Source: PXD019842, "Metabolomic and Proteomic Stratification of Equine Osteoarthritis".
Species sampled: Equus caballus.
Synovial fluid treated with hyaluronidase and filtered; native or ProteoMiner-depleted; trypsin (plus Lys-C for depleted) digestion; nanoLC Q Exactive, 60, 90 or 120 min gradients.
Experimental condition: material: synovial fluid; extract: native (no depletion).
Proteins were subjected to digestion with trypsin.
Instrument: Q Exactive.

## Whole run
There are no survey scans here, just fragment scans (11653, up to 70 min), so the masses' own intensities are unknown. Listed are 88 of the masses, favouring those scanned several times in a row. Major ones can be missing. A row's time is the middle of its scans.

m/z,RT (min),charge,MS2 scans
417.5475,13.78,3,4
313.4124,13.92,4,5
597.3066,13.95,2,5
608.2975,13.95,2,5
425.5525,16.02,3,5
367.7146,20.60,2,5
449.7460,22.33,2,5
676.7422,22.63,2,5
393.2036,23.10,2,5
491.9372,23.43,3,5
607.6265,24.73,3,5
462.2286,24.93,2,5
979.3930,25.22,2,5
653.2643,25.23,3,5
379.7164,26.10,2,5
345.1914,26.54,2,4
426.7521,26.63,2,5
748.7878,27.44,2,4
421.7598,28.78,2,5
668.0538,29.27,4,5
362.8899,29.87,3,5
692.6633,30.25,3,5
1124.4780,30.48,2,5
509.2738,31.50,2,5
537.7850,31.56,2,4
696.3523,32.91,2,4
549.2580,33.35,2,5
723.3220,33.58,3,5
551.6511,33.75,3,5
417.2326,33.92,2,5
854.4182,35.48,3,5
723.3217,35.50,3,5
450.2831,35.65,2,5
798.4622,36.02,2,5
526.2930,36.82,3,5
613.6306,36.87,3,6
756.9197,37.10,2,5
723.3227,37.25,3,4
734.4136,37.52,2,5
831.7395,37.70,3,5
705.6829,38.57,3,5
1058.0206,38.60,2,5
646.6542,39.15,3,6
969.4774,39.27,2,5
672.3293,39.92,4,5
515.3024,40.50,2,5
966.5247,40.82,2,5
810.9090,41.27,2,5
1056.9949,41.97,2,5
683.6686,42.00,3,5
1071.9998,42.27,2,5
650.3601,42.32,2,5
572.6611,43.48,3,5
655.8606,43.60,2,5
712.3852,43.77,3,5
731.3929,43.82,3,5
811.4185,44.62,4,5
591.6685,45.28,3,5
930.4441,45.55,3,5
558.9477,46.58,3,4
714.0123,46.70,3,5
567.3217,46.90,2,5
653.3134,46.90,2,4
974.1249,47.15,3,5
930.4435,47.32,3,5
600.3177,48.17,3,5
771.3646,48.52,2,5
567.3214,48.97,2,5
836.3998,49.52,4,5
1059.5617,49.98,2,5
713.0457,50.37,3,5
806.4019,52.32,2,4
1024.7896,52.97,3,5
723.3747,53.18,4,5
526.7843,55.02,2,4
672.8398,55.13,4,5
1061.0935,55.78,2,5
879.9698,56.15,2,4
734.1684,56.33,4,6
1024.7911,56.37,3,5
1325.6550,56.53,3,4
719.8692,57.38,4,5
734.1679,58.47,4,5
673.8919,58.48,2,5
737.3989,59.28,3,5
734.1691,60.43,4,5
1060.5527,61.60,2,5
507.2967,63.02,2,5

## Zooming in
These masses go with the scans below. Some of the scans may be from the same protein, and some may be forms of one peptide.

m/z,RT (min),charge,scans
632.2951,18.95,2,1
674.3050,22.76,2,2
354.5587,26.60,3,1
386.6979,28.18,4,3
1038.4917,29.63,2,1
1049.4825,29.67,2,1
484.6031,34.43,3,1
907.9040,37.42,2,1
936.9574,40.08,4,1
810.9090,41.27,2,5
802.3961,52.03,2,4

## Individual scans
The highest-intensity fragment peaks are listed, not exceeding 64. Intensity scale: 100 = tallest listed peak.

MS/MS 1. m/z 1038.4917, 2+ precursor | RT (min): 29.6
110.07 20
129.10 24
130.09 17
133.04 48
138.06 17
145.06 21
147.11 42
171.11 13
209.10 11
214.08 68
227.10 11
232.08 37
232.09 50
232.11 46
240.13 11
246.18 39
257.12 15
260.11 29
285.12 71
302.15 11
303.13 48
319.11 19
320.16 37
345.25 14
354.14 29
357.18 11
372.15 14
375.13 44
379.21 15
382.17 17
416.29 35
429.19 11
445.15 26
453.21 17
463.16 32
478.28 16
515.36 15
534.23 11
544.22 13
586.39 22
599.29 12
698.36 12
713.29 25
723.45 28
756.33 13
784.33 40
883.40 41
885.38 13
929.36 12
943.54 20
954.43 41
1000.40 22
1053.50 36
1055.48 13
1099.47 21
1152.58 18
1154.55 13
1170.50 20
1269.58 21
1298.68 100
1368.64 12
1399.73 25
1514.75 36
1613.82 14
Rank 1: SGSAC(+57.02)VDTPEEGYHAVAVVK
Probability: 99%
Protein: Serotransferrin (TF, P27425)
Peak annotations: 110.07 -> immonium H; 129.10 -> y1-H2O; 130.09 -> y1-NH3; 133.04 -> immonium C(cam); 145.06 -> b2; 147.11 -> y1; 171.11 -> internal AV; 209.10 -> internal HA; 214.08 -> b3-H2O; 227.10 -> internal PE; 232.08 -> internal AC(+57.02); 232.09 -> b3; 232.11 -> internal C(+57.02)V-CO; 246.18 -> y2; 260.11 -> internal C(+57.02)V; 285.12 -> b4-H2O; 303.13 -> b4; 319.11 -> internal SAC(+57.02); 345.25 -> y3; 375.13 -> internal C(+57.02)VD; 379.21 -> internal HAVA; 416.29 -> y4; 429.19 -> internal GYHA; 445.15 -> b5-H2O; 463.16 -> b5; 515.36 -> y5; 544.22 -> b6-H2O; 586.39 -> y6; 713.29 -> internal PEEGYH; 723.45 -> y7; 943.54 -> y9; 1298.68 -> y12; 1399.73 -> y13; 1514.75 -> y14; 1613.82 -> y15

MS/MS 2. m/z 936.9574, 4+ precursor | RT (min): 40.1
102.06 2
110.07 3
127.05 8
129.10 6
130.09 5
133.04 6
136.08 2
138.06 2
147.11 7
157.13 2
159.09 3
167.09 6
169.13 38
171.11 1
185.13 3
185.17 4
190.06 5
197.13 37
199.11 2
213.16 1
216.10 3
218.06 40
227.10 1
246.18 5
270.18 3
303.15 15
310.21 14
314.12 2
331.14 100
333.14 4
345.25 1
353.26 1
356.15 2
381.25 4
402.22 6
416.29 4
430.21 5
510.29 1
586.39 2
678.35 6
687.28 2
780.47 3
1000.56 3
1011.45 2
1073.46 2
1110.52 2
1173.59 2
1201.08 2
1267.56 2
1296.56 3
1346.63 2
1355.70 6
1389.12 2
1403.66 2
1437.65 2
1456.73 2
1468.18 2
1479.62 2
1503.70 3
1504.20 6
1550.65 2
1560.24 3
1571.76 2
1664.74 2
Rank 1: C(+57.02)GLVPVLAENYETRPGSAC(+57.02)VDTPEEGYH(+57.02)AVAVVK
Probability: 90%
Protein: a variant or close relative of Serotransferrin (TF, P27425)
Peak annotations: 102.06 -> immonium E; 110.07 -> immonium H; 129.10 -> y1-H2O; 130.09 -> y1-NH3; 133.04 -> a1; 136.08 -> immonium Y; 147.11 -> y1; 157.13 -> internal LA-CO; 169.13 -> internal VP-CO; 171.11 -> internal GL; 185.13 -> internal LA; 185.17 -> internal LV-CO; 190.06 -> a2; 197.13 -> internal VP; 199.11 -> internal TP; 213.16 -> internal LV; 216.10 -> internal GSA; 218.06 -> b2; 227.10 -> internal PE; 246.18 -> y2; 270.18 -> internal GLV; 303.15 -> a3; 310.21 -> internal LVP; 331.14 -> b3; 345.25 -> y3; 356.15 -> internal PEE; 381.25 -> internal PVLA; 402.22 -> a4; 416.29 -> y4; 430.21 -> b4; 510.29 -> internal PVLAE; 586.39 -> y6; 678.35 -> y12++; 780.47 -> y7; 1000.56 -> y9; 1110.52 -> b30+++; 1346.63 -> y24++; 1355.70 -> y12; 1403.66 -> y25++; 1456.73 -> y13; 1468.18 -> y26++; 1503.70 -> y27++; 1504.20 -> y27++ isotope; 1560.24 -> y28++; 1571.76 -> y14

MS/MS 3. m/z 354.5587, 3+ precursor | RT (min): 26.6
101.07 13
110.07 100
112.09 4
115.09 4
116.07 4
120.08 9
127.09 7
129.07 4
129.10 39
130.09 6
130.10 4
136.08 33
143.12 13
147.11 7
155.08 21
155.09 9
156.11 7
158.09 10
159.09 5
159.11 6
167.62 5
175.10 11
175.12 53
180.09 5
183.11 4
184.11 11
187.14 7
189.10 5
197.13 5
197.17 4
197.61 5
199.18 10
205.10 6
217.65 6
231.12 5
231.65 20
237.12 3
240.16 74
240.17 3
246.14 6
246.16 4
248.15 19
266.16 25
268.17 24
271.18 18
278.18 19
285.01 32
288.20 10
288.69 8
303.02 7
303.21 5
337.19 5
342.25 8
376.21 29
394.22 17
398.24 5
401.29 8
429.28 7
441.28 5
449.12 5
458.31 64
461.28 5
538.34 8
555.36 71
Rank 1: HKQIPGLIR
Probability: 99%
Protein: Extracellular matrix protein 1 (ECM1, F6QYS3)
Peak annotations: 101.07 -> immonium Q; 110.07 -> immonium H; 112.09 -> immonium R-NH3; 127.09 -> internal PG-CO; 155.08 -> internal PG; 158.09 -> y1-NH3; 175.12 -> y1; 189.10 -> b3-NH3++; 197.61 -> b3++; 248.15 -> b2-H2O; 266.16 -> b2; 268.17 -> internal IPG; 271.18 -> y2-NH3; 278.18 -> y5++; 288.20 -> y2; 376.21 -> b3-H2O; 394.22 -> b3; 401.29 -> y3; 441.28 -> y4-NH3; 458.31 -> y4; 538.34 -> y5-NH3; 555.36 -> y5

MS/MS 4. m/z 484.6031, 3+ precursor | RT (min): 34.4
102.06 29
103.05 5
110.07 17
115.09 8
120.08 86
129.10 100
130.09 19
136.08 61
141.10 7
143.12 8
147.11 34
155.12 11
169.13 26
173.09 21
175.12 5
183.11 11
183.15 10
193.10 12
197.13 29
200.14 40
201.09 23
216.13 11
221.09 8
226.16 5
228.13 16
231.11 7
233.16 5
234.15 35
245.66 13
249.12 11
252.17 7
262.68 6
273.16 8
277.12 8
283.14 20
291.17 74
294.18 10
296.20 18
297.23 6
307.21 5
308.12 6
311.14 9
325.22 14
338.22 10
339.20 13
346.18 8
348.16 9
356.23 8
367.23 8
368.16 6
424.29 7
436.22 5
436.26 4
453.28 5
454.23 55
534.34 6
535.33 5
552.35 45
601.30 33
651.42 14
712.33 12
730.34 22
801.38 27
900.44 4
Rank 1: NLKPVVAEFYGSK
Probability: 99%
Protein: Serotransferrin (TF, P27425)
Peak annotations: 102.06 -> immonium E; 120.08 -> immonium F; 129.10 -> y1-H2O; 130.09 -> y1-NH3; 136.08 -> immonium Y; 147.11 -> y1; 169.13 -> internal PV-CO; 173.09 -> internal AE-CO; 193.10 -> internal YG-CO; 197.13 -> internal PV; 200.14 -> a2; 201.09 -> internal AE; 216.13 -> y2-H2O; 221.09 -> internal YG; 226.16 -> internal KP; 228.13 -> b2; 234.15 -> y2; 249.12 -> internal EF-CO; 273.16 -> y3-H2O; 277.12 -> internal EF; 283.14 -> internal FY-CO; 291.17 -> y3; 296.20 -> internal PVV; 308.12 -> internal YGS; 311.14 -> internal FY; 325.22 -> internal KPV; 338.22 -> b3-H2O; 339.20 -> b3-NH3; 348.16 -> internal AEF; 356.23 -> b3; 367.23 -> internal PVVA; 368.16 -> internal FYG; 424.29 -> internal KPVV; 436.22 -> y4-H2O; 436.26 -> b4-NH3; 453.28 -> b4; 454.23 -> y4; 534.34 -> b5-H2O; 535.33 -> b5-NH3; 552.35 -> b5; 601.30 -> y5; 651.42 -> b6; 712.33 -> y6-H2O; 730.34 -> y6; 801.38 -> y7; 900.44 -> y8

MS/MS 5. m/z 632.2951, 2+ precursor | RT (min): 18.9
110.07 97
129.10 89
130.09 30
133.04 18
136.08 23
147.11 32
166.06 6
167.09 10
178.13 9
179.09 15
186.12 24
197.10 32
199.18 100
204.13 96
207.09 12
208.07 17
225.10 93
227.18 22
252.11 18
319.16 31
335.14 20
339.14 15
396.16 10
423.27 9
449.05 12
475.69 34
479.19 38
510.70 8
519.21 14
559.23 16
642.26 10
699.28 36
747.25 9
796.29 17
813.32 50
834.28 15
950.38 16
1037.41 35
Rank 1: LISHNGYC(+57.02)DGK
Probability: 99%
Protein: Retinol-binding protein 4 (RBP4, Q28369)
Peak annotations: 110.07 -> immonium H; 129.10 -> y1-H2O; 130.09 -> y1-NH3; 133.04 -> immonium C(cam); 136.08 -> immonium Y; 147.11 -> y1; 186.12 -> y2-H2O; 197.10 -> internal SH-CO; 199.18 -> a2; 204.13 -> y2; 207.09 -> internal SH-H2O; 225.10 -> internal SH; 227.18 -> b2; 252.11 -> internal HN; 319.16 -> y3; 335.14 -> internal NGY; 339.14 -> internal SHN; 396.16 -> internal SHNG; 475.69 -> y8++; 479.19 -> y4; 510.70 -> y9-NH3++; 519.21 -> y9++; 642.26 -> y5; 699.28 -> y6; 796.29 -> y7-NH3; 813.32 -> y7; 950.38 -> y8; 1037.41 -> y9

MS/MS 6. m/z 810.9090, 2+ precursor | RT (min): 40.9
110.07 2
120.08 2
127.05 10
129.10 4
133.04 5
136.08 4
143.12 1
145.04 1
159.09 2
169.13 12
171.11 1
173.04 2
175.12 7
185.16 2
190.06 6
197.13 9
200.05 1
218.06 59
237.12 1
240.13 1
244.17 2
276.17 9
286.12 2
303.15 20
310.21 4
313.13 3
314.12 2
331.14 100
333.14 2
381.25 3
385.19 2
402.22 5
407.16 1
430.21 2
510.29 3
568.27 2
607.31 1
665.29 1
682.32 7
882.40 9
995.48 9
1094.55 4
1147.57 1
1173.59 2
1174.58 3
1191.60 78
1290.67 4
Against scan 2, this peptide measures about 2124.00 Da lighter. The peaks in common include that scan's b2, b3 and b4.
Rank 1: C(+57.02)GLVPVLAENYETR
Probability: 99%
Protein: Serotransferrin (TF, P27425)
Peak annotations: 133.04 -> a1; 136.08 -> immonium Y; 143.12 -> internal GL-CO; 169.13 -> internal VP-CO; 171.11 -> internal GL; 175.12 -> y1; 190.06 -> a2; 197.13 -> internal VP; 200.05 -> b2-H2O; 218.06 -> b2; 276.17 -> y2; 303.15 -> a3; 310.21 -> internal LVP; 313.13 -> b3-H2O; 331.14 -> b3; 381.25 -> internal PVLA; 402.22 -> a4; 407.16 -> internal ENY; 430.21 -> b4; 510.29 -> internal PVLAE; 568.27 -> y4; 665.29 -> y5-NH3; 682.32 -> y5; 882.40 -> y7; 995.48 -> y8; 1094.55 -> y9; 1173.59 -> y10-H2O; 1174.58 -> y10-NH3; 1191.60 -> y10; 1290.67 -> y11

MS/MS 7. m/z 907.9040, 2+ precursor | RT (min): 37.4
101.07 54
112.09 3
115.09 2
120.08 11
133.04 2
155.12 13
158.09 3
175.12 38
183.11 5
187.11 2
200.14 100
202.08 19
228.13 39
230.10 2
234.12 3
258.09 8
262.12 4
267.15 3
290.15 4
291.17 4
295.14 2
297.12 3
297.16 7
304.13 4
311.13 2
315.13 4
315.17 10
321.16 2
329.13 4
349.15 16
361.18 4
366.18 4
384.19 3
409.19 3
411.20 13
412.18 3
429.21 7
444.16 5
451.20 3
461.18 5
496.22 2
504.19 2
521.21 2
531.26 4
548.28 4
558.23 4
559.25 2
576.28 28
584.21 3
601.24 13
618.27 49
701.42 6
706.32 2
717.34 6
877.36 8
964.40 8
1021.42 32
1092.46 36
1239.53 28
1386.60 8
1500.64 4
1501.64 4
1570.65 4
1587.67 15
Rank 1: (+57.02)-AVSNFFAGSC(+57.02)VPC(+57.02)ADR
Probability: 65%
Protein: Serotransferrin (TF, P27425), if the peptide is right
Peak annotations: 101.07 -> a1; 112.09 -> immonium R-NH3; 120.08 -> immonium F; 133.04 -> immonium C(cam); 158.09 -> y1-NH3; 175.12 -> y1; 187.11 -> internal VS; 200.14 -> a2; 202.08 -> internal SN; 228.13 -> b2; 230.10 -> internal PC(+57.02)-CO; 234.12 -> internal NF-CO; 258.09 -> internal PC(+57.02); 262.12 -> internal NF; 267.15 -> internal FF-CO; 290.15 -> y2; 295.14 -> internal FF; 297.16 -> b3-H2O; 315.17 -> b3; 329.13 -> internal PC(+57.02)A; 349.15 -> internal SNF; 361.18 -> y3; 366.18 -> internal FFA; 409.19 -> internal NFF; 411.20 -> b4-H2O; 412.18 -> b4-NH3; 429.21 -> b4; 444.16 -> internal PC(+57.02)AD; 496.22 -> internal SNFF; 504.19 -> y4-NH3; 521.21 -> y4; 548.28 -> a5; 559.25 -> b5-NH3; 576.28 -> b5; 601.24 -> y5-NH3; 618.27 -> y5; 706.32 -> b6-NH3; 717.34 -> y6; 877.36 -> y7; 964.40 -> y8; 1021.42 -> y9; 1092.46 -> y10; 1239.53 -> y11; 1386.60 -> y12; 1500.64 -> y13; 1501.64 -> y13 isotope; 1570.65 -> y14-NH3; 1587.67 -> y14

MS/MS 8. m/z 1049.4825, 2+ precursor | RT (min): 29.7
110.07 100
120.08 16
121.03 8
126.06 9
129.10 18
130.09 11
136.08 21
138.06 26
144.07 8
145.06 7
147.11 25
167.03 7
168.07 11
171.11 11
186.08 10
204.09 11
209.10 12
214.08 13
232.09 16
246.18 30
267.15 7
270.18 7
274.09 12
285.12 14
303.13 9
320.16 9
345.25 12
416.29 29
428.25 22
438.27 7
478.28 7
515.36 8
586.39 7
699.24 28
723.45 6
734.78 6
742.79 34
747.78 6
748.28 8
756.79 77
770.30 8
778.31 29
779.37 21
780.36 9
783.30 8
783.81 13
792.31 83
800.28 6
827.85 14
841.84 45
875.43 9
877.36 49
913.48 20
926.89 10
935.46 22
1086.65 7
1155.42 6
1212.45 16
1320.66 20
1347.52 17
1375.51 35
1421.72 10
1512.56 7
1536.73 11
Against scan 1, this peptide measures about 21.98 Da heavier. Shared peaks include that scan's b4, y1, y2, y3, y4, y5, y6 and y7. Moved by the same mass: scan 1's y12 to 1320.66, y13 to 1421.72, y14 to 1536.73.
Rank 1: SGSAC(+57.02)VDTPEEGYHAVAVVK plus a sodium ion in place of a proton (+21.982 Da), site not determined
Probability: 90%
Protein: Serotransferrin (TF, P27425)
Peak annotations: 110.07 -> immonium H; 129.10 -> y1-H2O; 130.09 -> y1-NH3; 136.08 -> immonium Y; 145.06 -> b2; 147.11 -> y1; 171.11 -> internal AV; 209.10 -> internal HA; 214.08 -> b3-H2O; 232.09 -> b3; 246.18 -> y2; 270.18 -> internal VAV; 285.12 -> b4-H2O; 303.13 -> b4; 345.25 -> y3; 416.29 -> y4; 515.36 -> y5; 586.39 -> y6; 723.45 -> y7; 747.78 -> b14-H2O++; 748.28 -> b14-H2O++ isotope; 756.79 -> b14++; 778.31 -> b8; 783.30 -> b15-H2O++; 783.81 -> b15-H2O++ isotope; 792.31 -> b15++; 841.84 -> b16++; 877.36 -> b17++; 926.89 -> b18++; 1155.42 -> b11; 1212.45 -> b12; 1320.66 -> y12; 1347.52 -> a13; 1375.51 -> b13; 1421.72 -> y13; 1512.56 -> b14; 1536.73 -> y14

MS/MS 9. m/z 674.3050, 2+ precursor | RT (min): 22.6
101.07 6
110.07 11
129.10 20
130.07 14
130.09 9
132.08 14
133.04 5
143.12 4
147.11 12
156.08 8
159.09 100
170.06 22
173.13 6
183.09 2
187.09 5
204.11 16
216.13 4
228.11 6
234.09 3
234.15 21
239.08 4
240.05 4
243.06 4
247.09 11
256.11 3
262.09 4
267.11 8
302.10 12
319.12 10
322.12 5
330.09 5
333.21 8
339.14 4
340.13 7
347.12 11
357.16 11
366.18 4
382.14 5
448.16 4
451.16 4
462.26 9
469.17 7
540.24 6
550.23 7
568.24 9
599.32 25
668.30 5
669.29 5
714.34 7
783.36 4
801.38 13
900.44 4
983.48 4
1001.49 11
Rank 1: WC(+57.02)TVSN(+0.98)HEVSK
Probability: 99%
Protein: Serotransferrin (TF, P27425)
Peak annotations: 110.07 -> immonium H; 129.10 -> y1-H2O; 130.09 -> y1-NH3; 133.04 -> immonium C(cam); 147.11 -> y1; 159.09 -> immonium W; 216.13 -> y2-H2O; 234.09 -> internal C(+57.02)T-CO; 234.15 -> y2; 262.09 -> internal C(+57.02)T; 267.11 -> internal HE; 319.12 -> a2; 322.12 -> internal SN(+0.98)H-H2O; 333.21 -> y3; 340.13 -> internal SN(+0.98)H; 347.12 -> b2; 366.18 -> internal HEV; 382.14 -> internal N(+0.98)HE; 448.16 -> b3; 462.26 -> y4; 469.17 -> internal SN(+0.98)HE; 599.32 -> y5; 714.34 -> y6; 783.36 -> y7-H2O; 801.38 -> y7; 900.44 -> y8; 983.48 -> y9-H2O; 1001.49 -> y9

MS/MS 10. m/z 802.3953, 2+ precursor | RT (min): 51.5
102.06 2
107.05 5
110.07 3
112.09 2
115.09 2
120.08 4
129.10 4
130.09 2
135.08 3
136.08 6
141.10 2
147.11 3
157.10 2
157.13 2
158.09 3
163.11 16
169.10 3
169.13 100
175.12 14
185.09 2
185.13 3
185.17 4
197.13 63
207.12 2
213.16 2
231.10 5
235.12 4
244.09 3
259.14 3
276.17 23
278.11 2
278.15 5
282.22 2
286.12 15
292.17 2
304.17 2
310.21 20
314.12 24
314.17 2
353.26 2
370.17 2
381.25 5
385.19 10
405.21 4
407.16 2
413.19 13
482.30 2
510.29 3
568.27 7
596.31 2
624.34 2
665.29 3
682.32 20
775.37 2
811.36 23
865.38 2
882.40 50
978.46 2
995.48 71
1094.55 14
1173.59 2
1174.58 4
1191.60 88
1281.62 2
Compared with scan 6, this peptide measures about 17.03 Da lighter. The peaks in common include scan 6's y1, y2, y4, y5, y7, y8, y9 and y10. Shifted by that mass: that scan's b3 to 314.12, b4 to 413.19.
Rank 1: C(+39.99)GLVPVLAENYETR
Probability: 70%
Protein: Serotransferrin (TF, P27425), if the peptide is right
Peak annotations: 102.06 -> immonium E; 112.09 -> immonium R-NH3; 136.08 -> immonium Y; 157.13 -> internal LA-CO; 158.09 -> y1-NH3; 169.13 -> internal VP-CO; 175.12 -> y1; 185.13 -> internal LA; 185.17 -> internal LV-CO; 197.13 -> internal VP; 213.16 -> internal LV; 231.10 -> internal ET; 244.09 -> internal EN; 259.14 -> y2-NH3; 276.17 -> y2; 278.11 -> internal NY; 286.12 -> a3; 310.21 -> internal LVP; 314.12 -> b3; 314.17 -> internal LAE; 381.25 -> internal PVLA; 385.19 -> a4; 405.21 -> y3; 407.16 -> internal ENY; 413.19 -> b4; 510.29 -> internal PVLAE; 568.27 -> y4; 596.31 -> y10++; 624.34 -> internal PVLAEN; 665.29 -> y5-NH3; 682.32 -> y5; 811.36 -> y6; 865.38 -> y7-NH3; 882.40 -> y7; 978.46 -> y8-NH3; 995.48 -> y8; 1094.55 -> y9; 1173.59 -> y10-H2O; 1174.58 -> y10-NH3; 1191.60 -> y10

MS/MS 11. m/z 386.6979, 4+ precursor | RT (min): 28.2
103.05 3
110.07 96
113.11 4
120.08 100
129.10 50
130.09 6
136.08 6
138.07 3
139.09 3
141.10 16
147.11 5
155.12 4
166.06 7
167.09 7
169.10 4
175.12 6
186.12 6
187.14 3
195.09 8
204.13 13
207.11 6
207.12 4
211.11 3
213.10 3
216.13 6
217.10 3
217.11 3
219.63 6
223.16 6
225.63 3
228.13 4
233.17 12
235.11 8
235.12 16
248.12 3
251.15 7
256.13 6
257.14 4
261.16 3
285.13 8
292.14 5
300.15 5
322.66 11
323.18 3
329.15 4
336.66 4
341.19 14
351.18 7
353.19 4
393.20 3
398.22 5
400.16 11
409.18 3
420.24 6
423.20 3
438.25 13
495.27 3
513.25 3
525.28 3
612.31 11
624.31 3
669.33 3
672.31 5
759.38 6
Rank 1: SKDFH(+57.02)LFSSPHGK
Probability: 40%
Competing matches: (+57.02)-SKDFHLFSSPHGK (prob. 20%); SKD(+57.02)FHLFSSPHGK (prob. 10%)
Too few site-determining ions to place the modification firmly.
Protein: Serotransferrin (TF, P27425), if the peptide is right
Peak annotations for the leading candidate: 110.07 -> immonium H; 120.08 -> immonium F; 129.10 -> y1-H2O; 130.09 -> y1-NH3; 147.11 -> y1; 167.09 -> internal HG-CO; 186.12 -> y2-H2O; 195.09 -> internal HG; 204.13 -> y2; 207.11 -> internal FS-CO; 207.12 -> internal PH-CO; 216.13 -> b2; 217.10 -> internal FS-H2O; 219.63 -> y4++; 233.17 -> internal LF-CO; 235.11 -> internal FS; 235.12 -> internal PH; 261.16 -> internal LF; 292.14 -> internal PHG; 323.18 -> y3-H2O; 336.66 -> b5++; 341.19 -> y3; 393.20 -> b6++; 409.18 -> internal SSPH; 420.24 -> y4-H2O; 438.25 -> y4; 525.28 -> y5; 612.31 -> y6; 672.31 -> b5; 759.38 -> y7

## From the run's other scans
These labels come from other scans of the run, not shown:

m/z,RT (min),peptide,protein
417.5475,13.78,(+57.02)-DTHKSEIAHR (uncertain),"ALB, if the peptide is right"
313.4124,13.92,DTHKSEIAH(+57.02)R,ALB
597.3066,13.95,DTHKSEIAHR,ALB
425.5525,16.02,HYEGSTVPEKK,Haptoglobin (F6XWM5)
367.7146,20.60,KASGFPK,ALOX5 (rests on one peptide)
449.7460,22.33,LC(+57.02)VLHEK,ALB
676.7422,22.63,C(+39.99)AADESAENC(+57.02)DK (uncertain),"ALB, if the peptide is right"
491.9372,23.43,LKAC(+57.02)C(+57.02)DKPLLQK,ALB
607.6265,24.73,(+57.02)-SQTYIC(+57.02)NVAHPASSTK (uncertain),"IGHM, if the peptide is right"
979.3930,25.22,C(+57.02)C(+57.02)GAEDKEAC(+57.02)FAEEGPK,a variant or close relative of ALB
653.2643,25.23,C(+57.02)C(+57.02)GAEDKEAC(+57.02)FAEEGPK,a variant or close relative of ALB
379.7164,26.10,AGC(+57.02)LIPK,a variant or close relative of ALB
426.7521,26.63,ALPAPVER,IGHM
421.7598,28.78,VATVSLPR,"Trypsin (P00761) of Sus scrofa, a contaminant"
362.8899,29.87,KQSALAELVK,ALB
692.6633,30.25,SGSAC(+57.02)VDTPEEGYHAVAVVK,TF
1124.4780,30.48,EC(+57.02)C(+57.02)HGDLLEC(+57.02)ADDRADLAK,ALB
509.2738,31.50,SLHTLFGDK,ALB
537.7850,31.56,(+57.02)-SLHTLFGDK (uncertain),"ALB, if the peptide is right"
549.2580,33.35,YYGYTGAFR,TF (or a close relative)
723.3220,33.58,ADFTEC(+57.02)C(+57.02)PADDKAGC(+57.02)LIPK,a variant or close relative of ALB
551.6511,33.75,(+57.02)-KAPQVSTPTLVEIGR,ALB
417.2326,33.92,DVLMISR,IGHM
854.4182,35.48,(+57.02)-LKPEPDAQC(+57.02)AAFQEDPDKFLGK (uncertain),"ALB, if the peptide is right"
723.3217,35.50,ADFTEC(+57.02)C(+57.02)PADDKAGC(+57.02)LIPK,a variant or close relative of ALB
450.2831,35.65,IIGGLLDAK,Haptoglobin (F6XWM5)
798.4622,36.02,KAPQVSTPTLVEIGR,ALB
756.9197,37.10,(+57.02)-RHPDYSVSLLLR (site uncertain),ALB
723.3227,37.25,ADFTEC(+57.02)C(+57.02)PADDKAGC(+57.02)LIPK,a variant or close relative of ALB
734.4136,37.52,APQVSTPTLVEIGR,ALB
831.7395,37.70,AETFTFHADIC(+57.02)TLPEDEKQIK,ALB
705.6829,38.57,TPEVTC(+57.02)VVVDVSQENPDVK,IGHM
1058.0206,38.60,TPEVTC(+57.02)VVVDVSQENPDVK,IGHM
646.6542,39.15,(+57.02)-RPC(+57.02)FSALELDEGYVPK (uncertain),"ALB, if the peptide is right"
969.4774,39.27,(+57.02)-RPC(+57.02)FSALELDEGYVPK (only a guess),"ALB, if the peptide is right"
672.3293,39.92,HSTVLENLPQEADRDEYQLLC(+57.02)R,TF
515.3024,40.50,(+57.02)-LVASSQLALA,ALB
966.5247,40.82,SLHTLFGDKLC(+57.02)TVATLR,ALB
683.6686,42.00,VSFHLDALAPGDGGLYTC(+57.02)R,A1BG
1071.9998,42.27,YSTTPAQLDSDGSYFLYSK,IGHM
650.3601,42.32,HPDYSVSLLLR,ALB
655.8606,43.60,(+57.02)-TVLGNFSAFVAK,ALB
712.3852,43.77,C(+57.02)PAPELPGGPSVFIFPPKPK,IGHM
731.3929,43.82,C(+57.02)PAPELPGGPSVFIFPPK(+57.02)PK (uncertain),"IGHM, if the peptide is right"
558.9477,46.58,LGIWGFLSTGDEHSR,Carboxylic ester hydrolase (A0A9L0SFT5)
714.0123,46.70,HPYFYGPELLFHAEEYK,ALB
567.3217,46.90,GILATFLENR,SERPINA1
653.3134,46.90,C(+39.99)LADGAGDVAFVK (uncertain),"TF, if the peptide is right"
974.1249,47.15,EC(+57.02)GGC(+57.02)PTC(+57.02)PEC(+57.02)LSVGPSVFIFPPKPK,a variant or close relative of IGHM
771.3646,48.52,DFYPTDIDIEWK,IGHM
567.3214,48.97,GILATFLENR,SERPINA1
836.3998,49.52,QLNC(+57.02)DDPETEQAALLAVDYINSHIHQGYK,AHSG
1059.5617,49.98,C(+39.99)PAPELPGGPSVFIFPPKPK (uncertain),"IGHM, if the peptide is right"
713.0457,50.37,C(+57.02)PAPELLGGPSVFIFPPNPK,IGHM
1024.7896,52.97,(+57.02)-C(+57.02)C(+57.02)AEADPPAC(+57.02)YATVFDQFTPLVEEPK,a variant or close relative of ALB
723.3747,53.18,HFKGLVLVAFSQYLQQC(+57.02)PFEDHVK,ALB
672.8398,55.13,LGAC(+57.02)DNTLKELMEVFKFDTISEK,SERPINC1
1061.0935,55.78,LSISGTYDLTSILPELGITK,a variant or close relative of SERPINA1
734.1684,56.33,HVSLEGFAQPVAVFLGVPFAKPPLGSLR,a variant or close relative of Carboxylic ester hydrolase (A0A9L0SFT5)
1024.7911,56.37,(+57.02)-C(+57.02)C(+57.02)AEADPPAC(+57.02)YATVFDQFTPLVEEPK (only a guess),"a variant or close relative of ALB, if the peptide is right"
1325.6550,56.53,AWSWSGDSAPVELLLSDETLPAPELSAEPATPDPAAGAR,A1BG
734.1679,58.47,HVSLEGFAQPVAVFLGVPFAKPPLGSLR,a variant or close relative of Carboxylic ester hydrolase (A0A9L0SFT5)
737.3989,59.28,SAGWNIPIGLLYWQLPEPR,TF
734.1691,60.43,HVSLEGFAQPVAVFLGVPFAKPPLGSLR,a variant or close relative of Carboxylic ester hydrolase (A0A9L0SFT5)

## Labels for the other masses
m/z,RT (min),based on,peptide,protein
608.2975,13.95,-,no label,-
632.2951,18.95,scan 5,LISHNGYC(+57.02)DGK,RBP4
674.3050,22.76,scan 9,WC(+57.02)TVSN(+0.98)HEVSK,TF
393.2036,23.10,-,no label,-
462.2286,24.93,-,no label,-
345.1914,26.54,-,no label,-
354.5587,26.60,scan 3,HKQIPGLIR,ECM1
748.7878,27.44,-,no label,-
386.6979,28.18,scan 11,SKDFH(+57.02)LFSSPHGK (only a guess),"TF, if the peptide is right"
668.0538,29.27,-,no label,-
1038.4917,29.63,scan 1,SGSAC(+57.02)VDTPEEGYHAVAVVK,TF
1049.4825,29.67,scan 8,SGSAC(+57.02)VDTPEEGYHAVAVVK with a sodium ion in place of a proton (+21.982 Da); the site is not settled,TF
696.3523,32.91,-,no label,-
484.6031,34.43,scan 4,NLKPVVAEFYGSK,TF
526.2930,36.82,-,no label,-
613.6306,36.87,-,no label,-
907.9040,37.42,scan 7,(+57.02)-AVSNFFAGSC(+57.02)VPC(+57.02)ADR (uncertain),"TF, if the peptide is right"
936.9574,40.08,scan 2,C(+57.02)GLVPVLAENYETRPGSAC(+57.02)VDTPEEGYH(+57.02)AVAVVK,a variant or close relative of TF
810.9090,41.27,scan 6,C(+57.02)GLVPVLAENYETR,TF
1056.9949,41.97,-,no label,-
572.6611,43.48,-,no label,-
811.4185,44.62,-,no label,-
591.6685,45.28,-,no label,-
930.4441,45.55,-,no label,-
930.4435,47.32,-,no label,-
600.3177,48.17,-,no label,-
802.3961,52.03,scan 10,C(+39.99)GLVPVLAENYETR (uncertain),"TF, if the peptide is right"
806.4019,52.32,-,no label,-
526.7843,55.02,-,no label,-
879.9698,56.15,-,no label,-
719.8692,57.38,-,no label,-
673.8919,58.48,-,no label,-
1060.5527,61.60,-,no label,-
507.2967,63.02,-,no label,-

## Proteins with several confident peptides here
- Scans 1, 2, 4, 6, 8 and 9: 5 peptides of Serotransferrin (TF, P27425) or of its close relatives. Scans 7, 10 and 11 may belong here too.